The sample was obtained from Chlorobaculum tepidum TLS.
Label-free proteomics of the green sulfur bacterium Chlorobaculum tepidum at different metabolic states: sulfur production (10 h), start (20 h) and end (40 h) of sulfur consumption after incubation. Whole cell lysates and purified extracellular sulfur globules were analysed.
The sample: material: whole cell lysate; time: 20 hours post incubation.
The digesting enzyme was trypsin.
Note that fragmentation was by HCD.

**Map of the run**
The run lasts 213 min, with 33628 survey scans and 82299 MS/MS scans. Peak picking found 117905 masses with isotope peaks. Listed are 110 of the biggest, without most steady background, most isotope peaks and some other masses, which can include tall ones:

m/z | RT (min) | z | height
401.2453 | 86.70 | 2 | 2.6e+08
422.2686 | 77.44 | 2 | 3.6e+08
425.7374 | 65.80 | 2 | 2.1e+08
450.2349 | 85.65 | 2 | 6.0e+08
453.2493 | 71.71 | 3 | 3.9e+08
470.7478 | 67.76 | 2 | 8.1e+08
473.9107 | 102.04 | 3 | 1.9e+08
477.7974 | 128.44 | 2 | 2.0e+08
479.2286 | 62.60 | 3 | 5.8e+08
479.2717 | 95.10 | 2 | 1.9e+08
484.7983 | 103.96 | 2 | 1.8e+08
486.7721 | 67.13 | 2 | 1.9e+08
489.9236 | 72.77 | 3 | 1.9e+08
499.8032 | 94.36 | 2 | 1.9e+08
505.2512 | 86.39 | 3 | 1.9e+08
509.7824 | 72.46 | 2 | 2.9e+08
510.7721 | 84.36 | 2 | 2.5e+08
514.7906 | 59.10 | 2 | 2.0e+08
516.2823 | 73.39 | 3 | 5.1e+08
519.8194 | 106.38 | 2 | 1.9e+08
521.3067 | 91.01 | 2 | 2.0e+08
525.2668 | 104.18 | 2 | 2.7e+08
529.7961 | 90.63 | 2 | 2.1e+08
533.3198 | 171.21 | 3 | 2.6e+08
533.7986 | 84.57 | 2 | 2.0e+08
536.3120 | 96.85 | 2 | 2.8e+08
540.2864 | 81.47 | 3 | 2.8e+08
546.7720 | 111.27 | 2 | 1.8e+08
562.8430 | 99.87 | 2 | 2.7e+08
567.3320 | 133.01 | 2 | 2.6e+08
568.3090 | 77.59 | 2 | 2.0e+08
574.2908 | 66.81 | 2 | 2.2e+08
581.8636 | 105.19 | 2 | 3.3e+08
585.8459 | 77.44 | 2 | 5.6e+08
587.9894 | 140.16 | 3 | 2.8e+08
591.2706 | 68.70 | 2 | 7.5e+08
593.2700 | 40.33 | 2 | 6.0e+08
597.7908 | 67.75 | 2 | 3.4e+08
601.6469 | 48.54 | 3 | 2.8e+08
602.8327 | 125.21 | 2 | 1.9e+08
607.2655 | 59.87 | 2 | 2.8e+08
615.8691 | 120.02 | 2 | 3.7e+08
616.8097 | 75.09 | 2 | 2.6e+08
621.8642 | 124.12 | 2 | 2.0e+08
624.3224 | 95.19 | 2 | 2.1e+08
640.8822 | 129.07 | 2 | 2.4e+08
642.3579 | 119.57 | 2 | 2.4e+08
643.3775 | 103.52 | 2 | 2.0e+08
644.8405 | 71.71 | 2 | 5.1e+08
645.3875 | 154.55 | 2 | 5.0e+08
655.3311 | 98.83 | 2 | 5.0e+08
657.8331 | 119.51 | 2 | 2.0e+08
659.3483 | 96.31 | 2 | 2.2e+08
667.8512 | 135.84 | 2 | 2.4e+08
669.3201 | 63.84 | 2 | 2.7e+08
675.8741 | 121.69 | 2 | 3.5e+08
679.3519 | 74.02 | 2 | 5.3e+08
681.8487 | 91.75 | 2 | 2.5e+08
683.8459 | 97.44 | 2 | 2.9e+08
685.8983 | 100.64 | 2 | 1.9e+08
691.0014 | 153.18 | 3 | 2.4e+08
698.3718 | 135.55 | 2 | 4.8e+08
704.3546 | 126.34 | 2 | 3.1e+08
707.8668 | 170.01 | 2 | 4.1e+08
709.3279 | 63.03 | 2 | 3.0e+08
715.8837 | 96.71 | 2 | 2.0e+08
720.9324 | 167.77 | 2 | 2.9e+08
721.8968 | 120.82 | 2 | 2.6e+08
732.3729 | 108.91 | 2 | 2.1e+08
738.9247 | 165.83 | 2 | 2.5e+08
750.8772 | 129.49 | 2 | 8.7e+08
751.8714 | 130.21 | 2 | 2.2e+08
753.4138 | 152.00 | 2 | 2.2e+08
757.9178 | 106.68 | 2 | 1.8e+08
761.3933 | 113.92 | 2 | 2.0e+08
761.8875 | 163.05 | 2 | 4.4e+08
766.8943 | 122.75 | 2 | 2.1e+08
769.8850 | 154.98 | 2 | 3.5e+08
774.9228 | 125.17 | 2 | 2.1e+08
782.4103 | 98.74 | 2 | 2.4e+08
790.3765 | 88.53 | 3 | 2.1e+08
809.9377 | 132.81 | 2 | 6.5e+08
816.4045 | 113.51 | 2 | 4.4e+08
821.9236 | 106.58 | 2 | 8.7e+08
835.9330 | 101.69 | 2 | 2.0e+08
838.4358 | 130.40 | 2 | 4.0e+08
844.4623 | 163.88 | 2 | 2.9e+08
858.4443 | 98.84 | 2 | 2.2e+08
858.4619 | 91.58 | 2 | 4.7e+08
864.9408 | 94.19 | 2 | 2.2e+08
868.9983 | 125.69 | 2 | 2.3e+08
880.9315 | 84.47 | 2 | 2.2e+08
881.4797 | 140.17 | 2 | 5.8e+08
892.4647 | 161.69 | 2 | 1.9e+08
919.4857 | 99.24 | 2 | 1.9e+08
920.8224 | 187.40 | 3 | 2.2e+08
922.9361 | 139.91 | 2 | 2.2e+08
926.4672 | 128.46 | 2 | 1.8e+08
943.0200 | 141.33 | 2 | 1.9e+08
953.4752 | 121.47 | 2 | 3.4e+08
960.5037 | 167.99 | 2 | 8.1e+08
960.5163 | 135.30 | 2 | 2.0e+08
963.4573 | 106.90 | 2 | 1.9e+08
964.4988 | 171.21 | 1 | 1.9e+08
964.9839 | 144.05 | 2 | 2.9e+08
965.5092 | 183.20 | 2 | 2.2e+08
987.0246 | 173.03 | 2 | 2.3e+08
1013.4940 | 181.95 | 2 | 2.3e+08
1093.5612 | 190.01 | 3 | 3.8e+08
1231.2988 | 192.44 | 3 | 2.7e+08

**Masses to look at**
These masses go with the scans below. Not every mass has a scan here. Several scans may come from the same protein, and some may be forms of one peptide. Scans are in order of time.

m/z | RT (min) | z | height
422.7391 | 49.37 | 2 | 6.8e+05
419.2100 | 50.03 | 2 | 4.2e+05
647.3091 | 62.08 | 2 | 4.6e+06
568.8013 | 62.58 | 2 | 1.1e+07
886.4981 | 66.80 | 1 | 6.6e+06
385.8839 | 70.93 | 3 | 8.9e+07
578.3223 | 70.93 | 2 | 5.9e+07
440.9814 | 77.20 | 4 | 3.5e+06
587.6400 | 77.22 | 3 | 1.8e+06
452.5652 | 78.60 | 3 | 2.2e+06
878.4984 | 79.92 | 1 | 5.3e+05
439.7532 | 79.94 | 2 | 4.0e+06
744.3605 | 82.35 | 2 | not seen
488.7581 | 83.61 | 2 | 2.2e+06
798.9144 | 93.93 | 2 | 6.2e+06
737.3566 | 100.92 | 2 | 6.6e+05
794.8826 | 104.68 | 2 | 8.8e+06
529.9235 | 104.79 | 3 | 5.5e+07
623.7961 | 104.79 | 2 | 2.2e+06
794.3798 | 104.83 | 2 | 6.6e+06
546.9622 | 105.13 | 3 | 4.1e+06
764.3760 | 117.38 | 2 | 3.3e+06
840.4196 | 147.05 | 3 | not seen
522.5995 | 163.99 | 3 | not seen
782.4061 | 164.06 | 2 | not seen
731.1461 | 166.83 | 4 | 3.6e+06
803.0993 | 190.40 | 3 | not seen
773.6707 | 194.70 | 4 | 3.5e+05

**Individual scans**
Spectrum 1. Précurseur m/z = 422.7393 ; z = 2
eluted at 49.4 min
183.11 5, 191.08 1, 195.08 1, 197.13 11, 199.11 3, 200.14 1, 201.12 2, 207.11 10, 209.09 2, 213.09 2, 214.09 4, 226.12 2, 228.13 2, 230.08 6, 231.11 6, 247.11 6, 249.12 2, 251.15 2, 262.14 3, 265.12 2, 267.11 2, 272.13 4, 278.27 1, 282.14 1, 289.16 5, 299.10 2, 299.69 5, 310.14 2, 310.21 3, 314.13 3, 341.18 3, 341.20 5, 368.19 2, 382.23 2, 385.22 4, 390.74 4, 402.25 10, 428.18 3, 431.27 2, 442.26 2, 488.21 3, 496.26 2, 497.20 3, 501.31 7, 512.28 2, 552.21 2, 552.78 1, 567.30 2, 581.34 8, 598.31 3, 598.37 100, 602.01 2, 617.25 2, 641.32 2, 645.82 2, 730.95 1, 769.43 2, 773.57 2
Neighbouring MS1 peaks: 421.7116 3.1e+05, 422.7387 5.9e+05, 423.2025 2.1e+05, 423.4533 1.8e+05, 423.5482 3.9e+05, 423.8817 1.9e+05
Labelled peaks:
y2 +NR 289.16
y3 +I 402.25
y4 +V 501.31
y5 +P 598.37
y5++ 299.69
b2 +VM(ox) 247.11
y2-NH3 272.13
y3-NH3 385.22
y5-NH3 581.34
b2-CH4SO 183.11
precursor-CH4SO++ 390.74
int. PV 197.13
int. IN-CO 200.14
int. IN 228.13
int. PVI 310.21
Match: VM(ox)PVINR
Match confidence: 99%
Also possible: none close
Protein: Cell shape-determining protein MreC (CT0568, Q8KEW4)

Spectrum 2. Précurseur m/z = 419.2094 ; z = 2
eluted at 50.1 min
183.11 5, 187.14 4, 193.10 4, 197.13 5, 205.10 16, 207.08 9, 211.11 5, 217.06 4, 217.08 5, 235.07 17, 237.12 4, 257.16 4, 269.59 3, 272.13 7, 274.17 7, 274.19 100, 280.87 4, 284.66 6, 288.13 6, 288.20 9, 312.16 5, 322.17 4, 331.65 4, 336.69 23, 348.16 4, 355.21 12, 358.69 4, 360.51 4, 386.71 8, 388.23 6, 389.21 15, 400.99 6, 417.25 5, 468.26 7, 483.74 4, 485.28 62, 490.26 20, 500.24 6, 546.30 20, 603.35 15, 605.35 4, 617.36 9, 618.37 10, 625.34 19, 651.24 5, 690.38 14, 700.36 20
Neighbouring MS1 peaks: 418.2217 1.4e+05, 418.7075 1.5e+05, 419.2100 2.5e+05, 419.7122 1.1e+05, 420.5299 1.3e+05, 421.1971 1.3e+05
Labelled peaks:
y6 603.35
y7 +S 690.38
b2 +M(ox)S 235.07
y7-H2O++ 336.69
b2-H2O 217.06
a2 207.08
Match: M(ox)SNALASK
Match confidence: 90%
Also possible: none close
Protein: Small ribosomal subunit protein bS18 (rpsR, Q8KAM3)

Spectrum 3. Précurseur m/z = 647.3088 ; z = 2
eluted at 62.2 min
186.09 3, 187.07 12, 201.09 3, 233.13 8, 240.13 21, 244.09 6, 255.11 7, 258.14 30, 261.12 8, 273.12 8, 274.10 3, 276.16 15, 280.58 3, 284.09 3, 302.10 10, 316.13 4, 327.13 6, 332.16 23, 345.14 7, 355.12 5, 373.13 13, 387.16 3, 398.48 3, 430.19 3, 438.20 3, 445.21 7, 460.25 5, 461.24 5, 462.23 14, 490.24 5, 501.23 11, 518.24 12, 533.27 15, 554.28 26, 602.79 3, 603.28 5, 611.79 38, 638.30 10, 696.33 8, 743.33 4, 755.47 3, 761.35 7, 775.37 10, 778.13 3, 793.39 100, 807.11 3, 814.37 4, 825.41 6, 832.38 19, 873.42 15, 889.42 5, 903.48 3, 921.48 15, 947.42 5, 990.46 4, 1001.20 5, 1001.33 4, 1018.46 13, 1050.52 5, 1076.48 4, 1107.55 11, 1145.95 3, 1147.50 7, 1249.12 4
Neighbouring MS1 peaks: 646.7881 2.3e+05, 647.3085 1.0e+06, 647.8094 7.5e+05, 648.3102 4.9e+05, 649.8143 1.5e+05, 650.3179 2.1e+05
Labelled peaks: none
Match: unassigned

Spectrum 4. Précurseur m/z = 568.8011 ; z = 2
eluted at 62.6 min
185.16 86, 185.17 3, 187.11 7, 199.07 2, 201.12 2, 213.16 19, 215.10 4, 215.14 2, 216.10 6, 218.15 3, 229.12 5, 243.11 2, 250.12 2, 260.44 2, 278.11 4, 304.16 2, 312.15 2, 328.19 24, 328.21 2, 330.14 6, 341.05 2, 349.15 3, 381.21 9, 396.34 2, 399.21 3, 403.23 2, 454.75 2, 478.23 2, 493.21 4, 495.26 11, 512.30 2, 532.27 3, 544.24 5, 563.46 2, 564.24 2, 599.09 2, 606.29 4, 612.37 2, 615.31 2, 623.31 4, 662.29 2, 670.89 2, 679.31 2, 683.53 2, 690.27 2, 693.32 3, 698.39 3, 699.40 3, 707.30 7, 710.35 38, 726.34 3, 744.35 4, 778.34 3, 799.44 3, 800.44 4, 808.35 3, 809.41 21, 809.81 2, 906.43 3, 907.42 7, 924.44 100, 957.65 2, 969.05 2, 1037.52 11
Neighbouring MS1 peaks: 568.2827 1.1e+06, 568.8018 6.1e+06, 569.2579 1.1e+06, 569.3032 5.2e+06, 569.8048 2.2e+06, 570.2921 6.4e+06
Labelled peaks:
y2 +AK 218.15
y3 +Y 381.21
y4 +N 495.26
y5 +Q 623.31
y6 +S 710.35
y7 +V 809.41
y8 +D 924.44
y9 +I 1037.52
b2 +VI 213.16
b3 +D 328.19
y2-NH3 201.12
y4-NH3 478.23
y5-NH3 606.29
y6-NH3 693.32
y8-H2O 906.43
y8-NH3 907.42
a2 185.16
int. VS 187.11
int. DV 215.10
int. SQ 216.10
int. ID 229.12
int. QN 243.11
int. NY-CO 250.12
int. NY 278.11
int. SQN 330.14
int. NYA 349.15
int. SQNY 493.21
Match: VIDVSQNYAK
Match confidence: 99%
Also possible: none close
Protein: Cell shape-determining protein MreC (CT0568, Q8KEW4)
Probable co-eluting peptide: ESIEM(ox)EVER, charge 2, m/z 569.26; its peaks: y2 304.16, y3 403.23, y4 532.27, y5 679.31, y6 808.35

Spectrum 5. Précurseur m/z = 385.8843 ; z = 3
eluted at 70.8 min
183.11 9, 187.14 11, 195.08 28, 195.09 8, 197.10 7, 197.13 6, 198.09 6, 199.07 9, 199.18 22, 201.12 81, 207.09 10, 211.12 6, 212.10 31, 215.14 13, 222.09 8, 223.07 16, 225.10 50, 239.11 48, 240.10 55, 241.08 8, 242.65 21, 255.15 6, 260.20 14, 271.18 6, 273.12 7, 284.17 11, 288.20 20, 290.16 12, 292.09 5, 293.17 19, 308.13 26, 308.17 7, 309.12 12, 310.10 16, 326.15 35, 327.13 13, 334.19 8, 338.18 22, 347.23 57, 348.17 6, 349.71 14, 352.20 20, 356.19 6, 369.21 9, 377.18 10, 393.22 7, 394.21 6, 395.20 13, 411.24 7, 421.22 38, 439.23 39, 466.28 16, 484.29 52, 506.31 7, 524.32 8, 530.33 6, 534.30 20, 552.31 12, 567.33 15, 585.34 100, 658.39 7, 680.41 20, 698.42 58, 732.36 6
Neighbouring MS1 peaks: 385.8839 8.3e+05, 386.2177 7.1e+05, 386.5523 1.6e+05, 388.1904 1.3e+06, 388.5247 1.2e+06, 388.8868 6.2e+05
Labelled peaks:
y2 +IK 260.20
y3 +S 347.23
y4 +H 484.29
y4++ 242.65
y5 +T 585.34
y5++ 293.17
y6 +L 698.42
y6++ 349.71
y4-H2O 466.28
y5-H2O 567.33
y5-H2O++ 284.17
y6-H2O 680.41
b2-H2O 240.10
b2-NH3 241.08
b3-H2O 327.13
int. THS-H2O 308.13
int. THS 326.15
int. LTH-H2O 334.19
int. HSI 338.18
int. LTH 352.20
int. LTHS 439.23
Match: EQSLLTHSIK
Match confidence: 99%
Also possible: none close
Protein: Small ribosomal subunit protein bS18 (rpsR, Q8KAM3)

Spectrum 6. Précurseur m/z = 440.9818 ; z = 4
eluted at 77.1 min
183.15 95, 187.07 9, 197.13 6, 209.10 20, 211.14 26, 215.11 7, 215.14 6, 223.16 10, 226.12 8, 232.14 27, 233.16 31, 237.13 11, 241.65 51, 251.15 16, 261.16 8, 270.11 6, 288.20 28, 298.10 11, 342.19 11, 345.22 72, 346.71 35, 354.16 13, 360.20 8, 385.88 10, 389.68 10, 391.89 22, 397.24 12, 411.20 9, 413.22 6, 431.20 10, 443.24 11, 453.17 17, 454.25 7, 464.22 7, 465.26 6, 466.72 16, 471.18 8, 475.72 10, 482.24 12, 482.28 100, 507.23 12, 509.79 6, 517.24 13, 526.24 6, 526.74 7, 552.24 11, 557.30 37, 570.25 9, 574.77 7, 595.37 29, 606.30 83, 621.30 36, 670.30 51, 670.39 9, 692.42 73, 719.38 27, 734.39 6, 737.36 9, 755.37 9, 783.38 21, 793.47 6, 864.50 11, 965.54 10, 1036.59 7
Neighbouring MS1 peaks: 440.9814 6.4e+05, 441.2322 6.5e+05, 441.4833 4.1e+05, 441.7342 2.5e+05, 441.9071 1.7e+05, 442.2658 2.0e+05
Labelled peaks:
y2 +GR 232.14
y3 +L 345.22
y4 +H 482.28
y4++ 241.65
y5 +L 595.37
y6 +P 692.42
y6++ 346.71
y7 +T 793.47
y7++ 397.24
y8 +A 864.50
y10 +AT 1036.59
y11+++ +H 391.89
y2-NH3 215.11
y4-NH3 465.26
y10-H2O++ 509.79
b3-NH3 298.10
b5-H2O 471.18
b6-H2O 570.25
b7-H2O++ 354.16
b8-H2O++ 389.68
b10-H2O++ 475.72
b11-H2O++ 526.24
b12-H2O++ 574.77
int. PL-CO 183.15
int. GE 187.07
int. HA 209.10
int. PL 211.14
int. LH-CO 223.16
int. VH 237.13
int. LH 251.15
int. SSVH 411.20
b11-H2O++ isotope 526.74
Match: QGESSVHATATPLHLGR
Match confidence: 99%
Also possible: none close
Protein: ComA2 protein (comA2, Q8KCU2)

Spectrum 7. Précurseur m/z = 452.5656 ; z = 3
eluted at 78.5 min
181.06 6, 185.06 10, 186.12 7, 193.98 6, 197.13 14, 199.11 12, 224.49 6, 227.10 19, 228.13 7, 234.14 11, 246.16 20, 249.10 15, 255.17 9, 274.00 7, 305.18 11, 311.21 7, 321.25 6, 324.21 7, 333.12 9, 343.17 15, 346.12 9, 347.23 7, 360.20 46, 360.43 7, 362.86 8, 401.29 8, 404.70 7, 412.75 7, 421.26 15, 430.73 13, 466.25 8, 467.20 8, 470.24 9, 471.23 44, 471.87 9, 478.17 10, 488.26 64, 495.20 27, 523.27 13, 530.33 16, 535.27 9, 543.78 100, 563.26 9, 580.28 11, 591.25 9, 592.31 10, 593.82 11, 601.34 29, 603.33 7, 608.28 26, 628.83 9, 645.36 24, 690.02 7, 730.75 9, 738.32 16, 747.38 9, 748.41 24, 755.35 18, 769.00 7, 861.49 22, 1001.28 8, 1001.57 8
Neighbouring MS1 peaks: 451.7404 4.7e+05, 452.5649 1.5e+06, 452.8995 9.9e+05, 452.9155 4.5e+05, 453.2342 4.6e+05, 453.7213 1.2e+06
Labelled peaks:
y2 +AR 246.16
y3 +N 360.20
y4 +Q 488.26
y5 +L 601.34
y6 +F 748.41
y7 +L 861.49
b4 495.20
b5 +L 608.28
b6 +F 755.35
y3-NH3 343.17
y4-NH3 471.23
b4-NH3 478.17
b5-NH3 591.25
b6-NH3 738.32
a4 467.20
a5 580.28
Match: DNQHLFLQNAR
Match confidence: 99%
Also possible: none close
Protein: Cell shape-determining protein MreC (CT0568, Q8KEW4)

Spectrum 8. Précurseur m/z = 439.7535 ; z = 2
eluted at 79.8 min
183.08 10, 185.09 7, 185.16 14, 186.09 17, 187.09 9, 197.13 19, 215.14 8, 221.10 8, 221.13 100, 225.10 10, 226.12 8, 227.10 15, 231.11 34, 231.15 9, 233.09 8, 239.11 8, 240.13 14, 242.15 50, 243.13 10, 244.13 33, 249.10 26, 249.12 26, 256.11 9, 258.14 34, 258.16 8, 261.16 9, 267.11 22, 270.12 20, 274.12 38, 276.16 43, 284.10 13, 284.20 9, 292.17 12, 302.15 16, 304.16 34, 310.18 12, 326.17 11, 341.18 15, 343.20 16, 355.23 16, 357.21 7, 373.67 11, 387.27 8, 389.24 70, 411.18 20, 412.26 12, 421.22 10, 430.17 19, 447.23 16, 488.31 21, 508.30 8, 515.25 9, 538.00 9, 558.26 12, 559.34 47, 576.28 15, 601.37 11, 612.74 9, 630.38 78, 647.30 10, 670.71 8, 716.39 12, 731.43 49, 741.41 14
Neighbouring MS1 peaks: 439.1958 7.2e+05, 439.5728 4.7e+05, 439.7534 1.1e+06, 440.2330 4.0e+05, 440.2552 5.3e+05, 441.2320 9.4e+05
Labelled peaks:
y2 +EK 276.16
y3 +L 389.24
y4 +V 488.31
y5 +A 559.34
y6 +A 630.38
y7 +T 731.43
b2 +FT 249.12
y2-H2O 258.14
y7-H2O++ 357.21
b2-H2O 231.11
b3-H2O 302.15
a2 221.13
a3 292.17
int. LE-CO 215.14
int. TAA-H2O 226.12
int. AAV 242.15
int. LE 243.13
int. TAA 244.13
int. AVL 284.20
int. TAAV 343.20
int. AAVL 355.23
Match: FTAAVLEK
Match confidence: 99%
Also possible: none close
Protein: ComA2 protein (comA2, Q8KCU2)

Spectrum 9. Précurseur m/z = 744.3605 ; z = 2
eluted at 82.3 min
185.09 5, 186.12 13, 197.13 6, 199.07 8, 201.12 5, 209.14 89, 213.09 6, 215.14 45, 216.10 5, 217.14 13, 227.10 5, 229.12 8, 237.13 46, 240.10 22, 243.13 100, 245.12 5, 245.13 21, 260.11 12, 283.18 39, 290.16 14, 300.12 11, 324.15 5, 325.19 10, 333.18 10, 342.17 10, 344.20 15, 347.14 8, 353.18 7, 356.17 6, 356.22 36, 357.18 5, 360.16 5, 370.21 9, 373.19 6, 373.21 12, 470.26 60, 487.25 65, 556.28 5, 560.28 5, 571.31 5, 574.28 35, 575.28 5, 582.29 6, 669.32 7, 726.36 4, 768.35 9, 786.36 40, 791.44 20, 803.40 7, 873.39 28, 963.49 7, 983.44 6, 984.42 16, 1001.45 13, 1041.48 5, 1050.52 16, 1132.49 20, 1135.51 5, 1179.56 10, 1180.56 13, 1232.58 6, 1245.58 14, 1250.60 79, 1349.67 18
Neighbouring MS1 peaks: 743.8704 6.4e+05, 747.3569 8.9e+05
Labelled peaks:
y3 +KGE 333.18
y6 +SPG 574.28
y8 +PD 786.36
y9 +S 873.39
y11 +MQ 1132.49
y12 +L 1245.58
b2 +IE 243.13
b3 +L 356.22
b9 1001.45
y6-H2O 556.28
y8-H2O 768.35
b9-H2O 983.44
b9-NH3 984.42
a2 215.14
int. PGK 283.18
int. SPD 300.12
int. MQS 347.14
int. SPGK 370.21
int. LMQ 373.19
int. PDSPGK 582.29
Match: IELMQSPDSPGKGE
Match confidence: 90%
Also possible: none close
Protein: Cell shape-determining protein MreC (CT0568, Q8KEW4)

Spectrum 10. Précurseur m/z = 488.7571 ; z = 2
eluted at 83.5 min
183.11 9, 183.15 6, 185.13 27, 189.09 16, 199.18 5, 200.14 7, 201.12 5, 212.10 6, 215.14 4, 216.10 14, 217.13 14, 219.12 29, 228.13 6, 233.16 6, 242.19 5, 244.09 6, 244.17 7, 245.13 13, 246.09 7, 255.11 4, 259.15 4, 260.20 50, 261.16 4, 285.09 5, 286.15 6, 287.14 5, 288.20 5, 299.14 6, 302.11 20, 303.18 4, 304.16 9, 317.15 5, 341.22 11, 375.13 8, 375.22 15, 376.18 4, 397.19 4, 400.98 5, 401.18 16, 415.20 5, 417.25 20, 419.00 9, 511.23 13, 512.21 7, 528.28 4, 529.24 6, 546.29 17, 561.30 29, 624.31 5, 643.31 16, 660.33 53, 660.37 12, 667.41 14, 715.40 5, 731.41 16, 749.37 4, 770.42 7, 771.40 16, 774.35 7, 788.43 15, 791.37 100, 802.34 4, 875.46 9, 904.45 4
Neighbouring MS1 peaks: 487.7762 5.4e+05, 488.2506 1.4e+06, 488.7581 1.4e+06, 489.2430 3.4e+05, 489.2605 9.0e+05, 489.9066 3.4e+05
Labelled peaks:
y2 +IK 260.20
y3 +D 375.22
y4 +W 561.30
y5 +V 660.37
y6 +Q 788.43
y7 +S 875.46
b2 +TS 189.09
b3 +Q 317.15
y2-H2O 242.19
y6-H2O 770.42
y6-NH3 771.40
b3-H2O 299.14
int. VWD 401.18
int. WDI 415.20
int. QVWD 529.24
Match: TSQVWDIK
Match confidence: 99%
Also possible: none close
Protein: ComA2 protein (comA2, Q8KCU2)
Probable co-eluting peptide: ALMNELER, charge 2, m/z 488.25; its peaks: b2 185.13, y2 304.16, y3 417.25, y4 546.29, y5 660.33, y6 791.37, y7 904.45

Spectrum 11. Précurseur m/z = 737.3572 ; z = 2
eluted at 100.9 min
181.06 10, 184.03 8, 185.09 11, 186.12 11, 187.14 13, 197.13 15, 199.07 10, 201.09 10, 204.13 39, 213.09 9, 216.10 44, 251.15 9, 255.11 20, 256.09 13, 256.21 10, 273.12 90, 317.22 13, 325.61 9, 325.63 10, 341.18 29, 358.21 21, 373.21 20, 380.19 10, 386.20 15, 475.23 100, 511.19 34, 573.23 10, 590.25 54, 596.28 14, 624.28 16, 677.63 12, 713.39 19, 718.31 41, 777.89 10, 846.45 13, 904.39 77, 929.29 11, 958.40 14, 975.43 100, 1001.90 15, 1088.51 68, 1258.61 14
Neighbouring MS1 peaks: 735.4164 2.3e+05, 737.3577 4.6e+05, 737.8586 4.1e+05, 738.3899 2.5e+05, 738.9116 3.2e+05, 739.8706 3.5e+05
Labelled peaks:
y4 475.23
y5 +N(deam) 590.25
y6 +Q 718.31
y7 +W 904.39
y8 +A 975.43
y9 +L 1088.51
y11 +GL 1258.61
b2 +TN 216.10
b3 +G 273.12
b4 +L 386.20
y8-NH3 958.40
b2-NH3 199.07
b3-H2O 255.11
b3-NH3 256.09
a4 358.21
Match: TNGLLAWQN(deam)GNER
Match confidence: 99%
Also possible: none close
Protein: Cell shape-determining protein MreC (CT0568, Q8KEW4)

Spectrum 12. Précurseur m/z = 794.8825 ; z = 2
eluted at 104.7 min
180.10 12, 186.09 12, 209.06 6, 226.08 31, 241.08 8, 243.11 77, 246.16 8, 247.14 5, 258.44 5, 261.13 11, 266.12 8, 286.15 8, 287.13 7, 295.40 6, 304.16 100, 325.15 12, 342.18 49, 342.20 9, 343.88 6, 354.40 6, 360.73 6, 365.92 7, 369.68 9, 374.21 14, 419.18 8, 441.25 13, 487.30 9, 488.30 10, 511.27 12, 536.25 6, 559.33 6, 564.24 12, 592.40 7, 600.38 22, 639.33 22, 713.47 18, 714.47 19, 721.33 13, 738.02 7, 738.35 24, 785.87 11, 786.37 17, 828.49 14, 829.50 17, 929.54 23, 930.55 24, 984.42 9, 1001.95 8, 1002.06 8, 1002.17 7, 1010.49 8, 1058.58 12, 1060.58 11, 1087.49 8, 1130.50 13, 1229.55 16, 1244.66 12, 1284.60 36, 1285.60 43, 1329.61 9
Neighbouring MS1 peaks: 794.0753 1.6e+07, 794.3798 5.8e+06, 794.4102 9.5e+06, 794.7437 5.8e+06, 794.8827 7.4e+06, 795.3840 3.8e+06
Labelled peaks:
y2 +ER 304.16
y3 +D 419.18
y5 +YR 738.35
b2 +NQ 243.11
b3 +V 342.18
b4 +V 441.25
b10 1284.60
y2-H2O 286.15
y2-NH3 287.13
y5-NH3 721.33
y8-NH3 1130.50
y9-NH3 1229.55
b2-NH3 226.08
b3-NH3 325.15
precursor-NH3++ 785.87
int. VF 247.14
int. YRDE 564.24
precursor-NH3++ isotope 786.37
b10 isotope 1285.60
Match: NQVVFFDYRDER at M+1
Match confidence: 98%
Also possible: none close
Protein: Small ribosomal subunit protein bS18 (rpsR, Q8KAM3)

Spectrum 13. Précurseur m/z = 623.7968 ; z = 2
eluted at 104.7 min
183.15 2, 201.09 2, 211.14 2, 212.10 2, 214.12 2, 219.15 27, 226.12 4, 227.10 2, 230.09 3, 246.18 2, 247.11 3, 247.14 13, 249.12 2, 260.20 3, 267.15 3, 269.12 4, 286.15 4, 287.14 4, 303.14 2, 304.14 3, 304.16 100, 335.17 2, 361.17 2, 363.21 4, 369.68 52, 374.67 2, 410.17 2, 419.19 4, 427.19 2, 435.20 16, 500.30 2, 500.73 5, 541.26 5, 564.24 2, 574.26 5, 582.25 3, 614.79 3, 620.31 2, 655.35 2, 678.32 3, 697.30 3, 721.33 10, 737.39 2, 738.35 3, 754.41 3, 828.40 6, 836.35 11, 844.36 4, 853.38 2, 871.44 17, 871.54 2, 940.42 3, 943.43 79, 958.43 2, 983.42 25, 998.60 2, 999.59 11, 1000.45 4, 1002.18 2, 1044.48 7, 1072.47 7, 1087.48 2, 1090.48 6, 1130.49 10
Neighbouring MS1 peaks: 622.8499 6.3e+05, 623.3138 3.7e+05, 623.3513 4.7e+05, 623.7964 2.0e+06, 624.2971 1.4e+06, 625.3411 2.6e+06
Labelled peaks:
y2 +ER 304.16
y3 +D 419.19
y5 +YR 738.35
y5++ 369.68
y6 +D 853.38
y6++ 427.19
y7 +F 1000.45
y7++ 500.73
y8++ +F 574.26
b2 +VF 247.14
b6 828.40
b7 +D 943.43
b8 +E 1072.47
y2-H2O 286.15
y2-NH3 287.14
y5-NH3 721.33
y5-NH3++ 361.17
y6-NH3 836.35
y7-NH3 983.42
y8-NH3 1130.49
a2 219.15
a8 1044.48
precursor-H2O++ 614.79
int. FFD 410.17
int. DYR 435.20
int. YRDE 564.24
Match: VFFDYRDER
Match confidence: 90%
Also possible: VFFDRYDER (5%)
Protein: Small ribosomal subunit protein bS18 (rpsR, Q8KAM3)

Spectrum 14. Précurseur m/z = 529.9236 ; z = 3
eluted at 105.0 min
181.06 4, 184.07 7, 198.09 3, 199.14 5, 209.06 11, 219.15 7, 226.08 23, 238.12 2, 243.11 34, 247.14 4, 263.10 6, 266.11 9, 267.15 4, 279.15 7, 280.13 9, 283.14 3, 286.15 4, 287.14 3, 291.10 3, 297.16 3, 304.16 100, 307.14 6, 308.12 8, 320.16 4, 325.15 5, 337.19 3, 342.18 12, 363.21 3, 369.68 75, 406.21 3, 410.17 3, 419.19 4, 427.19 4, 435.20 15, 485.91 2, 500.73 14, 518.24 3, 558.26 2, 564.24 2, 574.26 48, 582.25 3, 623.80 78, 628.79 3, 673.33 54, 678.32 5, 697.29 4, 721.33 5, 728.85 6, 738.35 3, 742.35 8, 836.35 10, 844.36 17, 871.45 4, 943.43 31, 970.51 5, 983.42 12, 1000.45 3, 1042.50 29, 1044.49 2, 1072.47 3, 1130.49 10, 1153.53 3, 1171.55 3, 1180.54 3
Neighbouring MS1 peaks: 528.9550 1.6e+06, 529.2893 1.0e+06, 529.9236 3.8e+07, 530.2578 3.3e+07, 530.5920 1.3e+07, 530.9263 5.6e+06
Relative to scan 13, this peptide measures about 341.17 Da heavier. The two peak together, so the shorter may have broken off the longer in the ion source. Shared peaks include scan 13's y2, y3, y5, y5++, y6++, y7, y7++ and y8++.
Labelled peaks:
y2 +ER 304.16
y3 +D 419.19
y5 +YR 738.35
y5++ 369.68
y6++ +D 427.19
y7 +F 1000.45
y7++ 500.73
y8++ +F 574.26
y9++ +V 623.80
y10++ +V 673.33
b2 +NQ 243.11
b3 +V 342.18
y2-H2O 286.15
y2-NH3 287.14
y4-NH3 558.26
y4-H2O++ 279.15
y5-NH3 721.33
y6-NH3 836.35
y7-NH3 983.42
y8-NH3 1130.49
y11-NH3++ 728.85
b2-NH3 226.08
b3-NH3 325.15
int. VV 199.14
int. VF-CO 219.15
int. VF 247.14
int. FD 263.10
int. FFD 410.17
int. DYR 435.20
int. YRDE 564.24
Match: NQVVFFDYRDER
Match confidence: 99%
Also possible: none close
Protein: Small ribosomal subunit protein bS18 (rpsR, Q8KAM3)

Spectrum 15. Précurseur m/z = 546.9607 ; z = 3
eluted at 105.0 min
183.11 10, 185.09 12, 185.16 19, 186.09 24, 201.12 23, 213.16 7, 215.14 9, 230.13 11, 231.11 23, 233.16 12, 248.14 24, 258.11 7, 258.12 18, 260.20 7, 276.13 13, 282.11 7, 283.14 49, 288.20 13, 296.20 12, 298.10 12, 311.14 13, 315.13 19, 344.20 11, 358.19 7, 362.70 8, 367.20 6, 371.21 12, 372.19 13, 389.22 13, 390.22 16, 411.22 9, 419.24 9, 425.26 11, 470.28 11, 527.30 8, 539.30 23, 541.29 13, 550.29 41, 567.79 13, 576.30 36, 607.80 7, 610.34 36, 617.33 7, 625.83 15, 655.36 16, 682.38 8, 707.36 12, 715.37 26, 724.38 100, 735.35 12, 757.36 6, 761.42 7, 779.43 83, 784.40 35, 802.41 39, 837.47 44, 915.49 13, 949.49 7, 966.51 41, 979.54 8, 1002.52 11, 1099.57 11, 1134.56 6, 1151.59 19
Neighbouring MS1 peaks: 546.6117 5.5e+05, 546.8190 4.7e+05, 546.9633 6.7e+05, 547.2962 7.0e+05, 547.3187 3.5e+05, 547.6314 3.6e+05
Labelled peaks:
y2 +LR 288.20
y3 +H 425.26
y4 +N 539.30
y5 +A 610.34
y6 +N 724.38
y6++ 362.70
y7 +I 837.47
y7++ 419.24
y8 +E 966.51
y10 +GQ 1151.59
y10++ 576.30
y11++ +V 625.83
y12++ +I 682.38
b2 +QF 276.13
b3 +I 389.22
b7 802.41
b8 +I 915.49
y6-NH3 707.36
y8-NH3 949.49
y10-NH3 1134.56
y10-NH3++ 567.79
b2-H2O 258.12
b3-H2O 371.21
b3-NH3 372.19
b4-H2O 470.28
b5-H2O 527.30
b6-H2O 655.36
b7-H2O 784.40
a2 248.14
precursor-NH3+++ 541.29
int. IV-CO 185.16
int. GQ 186.09
int. IV 213.16
int. QE 258.11
int. GQE 315.13
Match: QFIVGQEINANHLR
Match confidence: 99%
Also possible: none close
Protein: ComA2 protein (comA2, Q8KCU2)

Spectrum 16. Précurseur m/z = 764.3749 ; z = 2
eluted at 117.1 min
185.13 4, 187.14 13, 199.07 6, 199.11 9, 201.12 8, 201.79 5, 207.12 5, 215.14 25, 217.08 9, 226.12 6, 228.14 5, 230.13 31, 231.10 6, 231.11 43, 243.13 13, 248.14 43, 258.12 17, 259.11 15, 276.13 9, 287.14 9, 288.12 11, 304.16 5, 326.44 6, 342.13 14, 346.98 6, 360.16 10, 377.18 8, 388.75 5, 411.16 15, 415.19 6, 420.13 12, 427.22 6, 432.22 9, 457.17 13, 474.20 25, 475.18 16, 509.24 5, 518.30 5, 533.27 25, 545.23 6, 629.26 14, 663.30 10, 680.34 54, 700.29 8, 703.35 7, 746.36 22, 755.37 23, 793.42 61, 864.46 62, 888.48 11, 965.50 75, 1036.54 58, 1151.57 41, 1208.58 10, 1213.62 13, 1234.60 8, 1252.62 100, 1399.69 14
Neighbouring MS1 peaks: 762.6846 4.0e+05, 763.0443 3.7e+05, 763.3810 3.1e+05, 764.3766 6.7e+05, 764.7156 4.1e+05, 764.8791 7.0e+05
Labelled peaks:
y2 +ER 304.16
y3 +Q 432.22
y4 +T 533.27
y5 +F 680.34
y6 +I 793.42
y7 +A 864.46
y8 +T 965.50
y9 +A 1036.54
y10 +D 1151.57
y11 +T 1252.62
y12 +F 1399.69
b2 +QF 276.13
b3 +T 377.18
y2-NH3 287.14
y3-NH3 415.19
y5-NH3 663.30
y11-H2O 1234.60
b2-H2O 258.12
b2-NH3 259.11
b3-NH3 360.16
b4-H2O 474.20
b4-NH3 475.18
b5-H2O 545.23
a2 248.14
precursor-H2O++ 755.37
int. AI 185.13
int. TD-H2O 199.07
int. TD 217.08
int. TDA 288.12
Match: QFTDATAIFTQER
Match confidence: 99%
Also possible: none close
Protein: Cell shape-determining protein MreC (CT0568, Q8KEW4)

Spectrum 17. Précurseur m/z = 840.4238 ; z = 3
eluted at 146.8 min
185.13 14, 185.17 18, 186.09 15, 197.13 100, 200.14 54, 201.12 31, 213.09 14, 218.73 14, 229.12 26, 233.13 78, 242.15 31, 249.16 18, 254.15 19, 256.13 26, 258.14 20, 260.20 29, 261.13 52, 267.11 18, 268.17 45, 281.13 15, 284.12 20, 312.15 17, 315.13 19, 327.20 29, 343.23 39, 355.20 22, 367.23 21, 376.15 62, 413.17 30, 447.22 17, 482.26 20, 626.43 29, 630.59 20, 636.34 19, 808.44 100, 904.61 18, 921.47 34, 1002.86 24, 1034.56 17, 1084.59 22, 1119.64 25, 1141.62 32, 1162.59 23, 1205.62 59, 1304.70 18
Labelled peaks: none
Match: unidentified

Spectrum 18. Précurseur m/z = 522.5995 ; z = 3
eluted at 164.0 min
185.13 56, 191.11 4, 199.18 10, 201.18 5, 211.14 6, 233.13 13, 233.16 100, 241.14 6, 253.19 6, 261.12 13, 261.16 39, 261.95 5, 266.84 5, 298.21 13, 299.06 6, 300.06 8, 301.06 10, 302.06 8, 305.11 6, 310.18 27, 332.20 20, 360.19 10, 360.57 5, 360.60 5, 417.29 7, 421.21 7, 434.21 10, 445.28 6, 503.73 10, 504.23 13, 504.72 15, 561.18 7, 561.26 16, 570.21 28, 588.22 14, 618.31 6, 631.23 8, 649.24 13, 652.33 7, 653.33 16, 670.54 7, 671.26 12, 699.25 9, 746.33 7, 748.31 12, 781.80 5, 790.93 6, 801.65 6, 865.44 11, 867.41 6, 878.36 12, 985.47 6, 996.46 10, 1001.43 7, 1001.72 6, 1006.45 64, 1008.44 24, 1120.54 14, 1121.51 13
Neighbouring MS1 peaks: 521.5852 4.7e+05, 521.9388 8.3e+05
Labelled peaks:
y2 +YK 310.18
y5 +AD(al)E 649.24
y6 +V 748.31
y8++ +PY 504.72
y9 +I 1121.51
y9++ 561.26
y11++ +AI 653.33
b2 +FL 261.16
b3 +A 332.20
b4 +I 445.28
y3-H2O 421.21
y4-NH3 561.18
y5-H2O 631.23
a2 233.16
a4 417.29
int. LAI 298.21
int. PYV 360.19
int. PYVAD(al) 570.21
int. PYVAD(al)E 699.25
Match: FLAIIPYVADEYK, carrying an aluminium ion in place of three protons (+23.958 Da) at an undetermined site
Match confidence: 90%
Also possible: none close
Protein: Small ribosomal subunit protein bS18 (rpsR, Q8KAM3)

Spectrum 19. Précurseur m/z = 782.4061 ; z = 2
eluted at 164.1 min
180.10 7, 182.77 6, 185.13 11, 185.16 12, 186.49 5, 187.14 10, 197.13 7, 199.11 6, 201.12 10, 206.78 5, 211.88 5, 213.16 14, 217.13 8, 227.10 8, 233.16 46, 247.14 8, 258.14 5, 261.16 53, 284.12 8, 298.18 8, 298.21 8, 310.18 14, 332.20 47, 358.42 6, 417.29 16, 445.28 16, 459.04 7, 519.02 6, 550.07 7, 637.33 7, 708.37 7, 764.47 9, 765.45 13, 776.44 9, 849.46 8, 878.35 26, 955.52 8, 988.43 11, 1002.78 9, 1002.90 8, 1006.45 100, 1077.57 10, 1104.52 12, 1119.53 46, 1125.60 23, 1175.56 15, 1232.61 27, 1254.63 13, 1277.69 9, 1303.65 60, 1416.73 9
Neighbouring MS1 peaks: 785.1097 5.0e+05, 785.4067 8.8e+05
Relative to scan 18, the neutral mass is about 1.98 Da lighter. The peaks in common include scan 18's b2, b3, b4 and y2. Moved by the same mass: scan 18's y9 to 1119.53.
Labelled peaks:
y2 +YK 310.18
y8 1006.45
y9 +I 1119.53
y10 +I 1232.61
y11 +A 1303.65
y12 +L 1416.73
b2 +FL 261.16
b3 +A 332.20
b4 +I 445.28
b10 1125.60
b11 +E 1254.63
y8-H2O 988.43
a2 233.16
a4 417.29
int. LA 185.13
int. LAI 298.21
Match: FLAIIPYVADEYK and a sodium ion in place of a proton (+21.982 Da), position not fixed by the fragments
Match confidence: 90%
Also possible: none close
Protein: Small ribosomal subunit protein bS18 (rpsR, Q8KAM3)

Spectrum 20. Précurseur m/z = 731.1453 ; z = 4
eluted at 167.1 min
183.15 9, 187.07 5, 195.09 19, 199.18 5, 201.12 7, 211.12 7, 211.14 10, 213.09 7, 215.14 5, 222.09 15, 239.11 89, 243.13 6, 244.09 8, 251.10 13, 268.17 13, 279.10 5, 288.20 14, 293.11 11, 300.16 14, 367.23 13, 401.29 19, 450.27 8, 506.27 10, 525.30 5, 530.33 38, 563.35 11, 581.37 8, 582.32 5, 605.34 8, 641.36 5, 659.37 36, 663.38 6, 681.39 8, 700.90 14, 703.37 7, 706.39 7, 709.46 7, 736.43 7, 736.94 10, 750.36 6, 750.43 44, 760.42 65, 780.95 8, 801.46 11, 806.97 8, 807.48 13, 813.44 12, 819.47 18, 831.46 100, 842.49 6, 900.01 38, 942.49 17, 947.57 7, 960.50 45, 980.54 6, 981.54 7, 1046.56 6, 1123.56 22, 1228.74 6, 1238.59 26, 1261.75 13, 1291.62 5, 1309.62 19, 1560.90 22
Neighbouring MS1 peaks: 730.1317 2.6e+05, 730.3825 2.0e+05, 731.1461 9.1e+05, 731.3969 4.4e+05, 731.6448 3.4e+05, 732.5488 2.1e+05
Labelled peaks: none
Match: no reliable match

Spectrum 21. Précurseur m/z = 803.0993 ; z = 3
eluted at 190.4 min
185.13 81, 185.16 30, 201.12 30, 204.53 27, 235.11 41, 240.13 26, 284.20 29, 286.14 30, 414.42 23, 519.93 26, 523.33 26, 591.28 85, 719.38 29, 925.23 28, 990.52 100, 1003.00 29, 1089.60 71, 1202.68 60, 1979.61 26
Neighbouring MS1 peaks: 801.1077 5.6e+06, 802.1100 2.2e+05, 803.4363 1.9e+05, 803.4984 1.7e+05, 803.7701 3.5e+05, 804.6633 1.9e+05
Labelled peaks:
y5 591.28
y6 +K 719.38
y9 +SLA 990.52
y10 +V 1089.60
y11 +L 1202.68
b2 +LA 185.13
b3 +V 284.20
int. SL 201.12
int. FS 235.11
int. AVD 286.14
Match: LAVDFSSLSWVLVSLAKPSMEK
Match confidence: 90%
Also possible: none close
Protein: Cell shape-determining protein MreC (CT0568, Q8KEW4)

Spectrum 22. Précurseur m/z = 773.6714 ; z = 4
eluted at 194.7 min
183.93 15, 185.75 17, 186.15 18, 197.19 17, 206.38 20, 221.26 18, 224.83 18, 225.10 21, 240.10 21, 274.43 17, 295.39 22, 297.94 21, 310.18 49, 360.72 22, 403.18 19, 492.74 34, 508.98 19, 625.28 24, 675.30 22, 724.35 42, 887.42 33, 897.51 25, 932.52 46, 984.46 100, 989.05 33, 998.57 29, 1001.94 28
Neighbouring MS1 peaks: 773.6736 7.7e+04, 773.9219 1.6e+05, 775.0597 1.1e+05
Labelled peaks:
y2 +YK 310.18
y5 +ADE 625.28
y6 +V 724.35
y7 +Y 887.42
y8 +P 984.46
y8++ 492.74
b2-H2O 240.10
b16-H2O++ 932.52
b17-H2O++ 989.05
int. HS 225.10
int. PYVADE 675.30
Match: EQSLLTHSIKWARFLAIIPYVADEYK
Match confidence: 60%
Also possible: none close
Protein: Small ribosomal subunit protein bS18 (rpsR, Q8KAM3), if the peptide is right

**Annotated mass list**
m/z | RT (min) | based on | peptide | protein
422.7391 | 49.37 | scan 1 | VM(ox)PVINR | Cell shape-determining protein MreC (Q8KEW4)
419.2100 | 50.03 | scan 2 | M(ox)SNALASK | rpsR
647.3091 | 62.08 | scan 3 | unlabelled | -
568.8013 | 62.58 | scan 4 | VIDVSQNYAK | Cell shape-determining protein MreC (Q8KEW4)
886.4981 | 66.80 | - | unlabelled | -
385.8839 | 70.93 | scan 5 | EQSLLTHSIK | rpsR
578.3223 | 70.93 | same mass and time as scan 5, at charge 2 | EQSLLTHSIK | rpsR
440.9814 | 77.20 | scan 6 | QGESSVHATATPLHLGR | comA2
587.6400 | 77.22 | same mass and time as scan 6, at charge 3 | QGESSVHATATPLHLGR | comA2
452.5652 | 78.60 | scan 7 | DNQHLFLQNAR | Cell shape-determining protein MreC (Q8KEW4)
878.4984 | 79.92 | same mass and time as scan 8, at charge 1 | FTAAVLEK | comA2
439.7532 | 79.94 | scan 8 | FTAAVLEK | comA2
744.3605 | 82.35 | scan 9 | IELMQSPDSPGKGE | Cell shape-determining protein MreC (Q8KEW4)
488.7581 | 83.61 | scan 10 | TSQVWDIK | comA2
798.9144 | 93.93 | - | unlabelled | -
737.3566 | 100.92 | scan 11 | TNGLLAWQN(deam)GNER | Cell shape-determining protein MreC (Q8KEW4)
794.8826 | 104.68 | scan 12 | NQVVFFDYRDER at M+1 | rpsR
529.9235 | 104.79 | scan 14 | NQVVFFDYRDER | rpsR
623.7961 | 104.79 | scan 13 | VFFDYRDER | rpsR
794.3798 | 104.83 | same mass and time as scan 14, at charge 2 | NQVVFFDYRDER | rpsR
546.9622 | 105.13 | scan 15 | QFIVGQEINANHLR | comA2
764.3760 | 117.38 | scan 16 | QFTDATAIFTQER | Cell shape-determining protein MreC (Q8KEW4)
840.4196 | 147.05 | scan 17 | unlabelled | -
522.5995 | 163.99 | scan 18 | FLAIIPYVADEYK, carrying an aluminium ion in place of three protons (+23.958 Da) at an undetermined site | rpsR
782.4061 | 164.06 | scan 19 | FLAIIPYVADEYK plus a sodium ion in place of a proton (+21.982 Da), site not determined | rpsR
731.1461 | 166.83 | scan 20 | unlabelled | -
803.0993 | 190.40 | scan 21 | LAVDFSSLSWVLVSLAKPSMEK | Cell shape-determining protein MreC (Q8KEW4)
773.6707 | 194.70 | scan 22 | EQSLLTHSIKWARFLAIIPYVADEYK (uncertain) | rpsR, if the peptide is right

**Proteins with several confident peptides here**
- Scans 1, 4, 7, 9, 11, 16 and 21: 7 peptides of Cell shape-determining protein MreC (CT0568, Q8KEW4). These scans cover residues 61-84, 159-175, 188-200 and 253-288 of its 288 residues.
- Scans 2, 5, 12, 13, 14, 18 and 19: 5 peptides of Small ribosomal subunit protein bS18 (rpsR, Q8KAM3). These scans cover residues 1-8, 14-25, 49-58 and 62-74 of its 74 residues. Scan 22 may belong here too.
- Scans 6, 8, 10 and 15: 4 peptides of ComA2 protein (comA2, Q8KCU2). These scans cover residues 85-98, 102-126 and 140-147 of its 149 residues.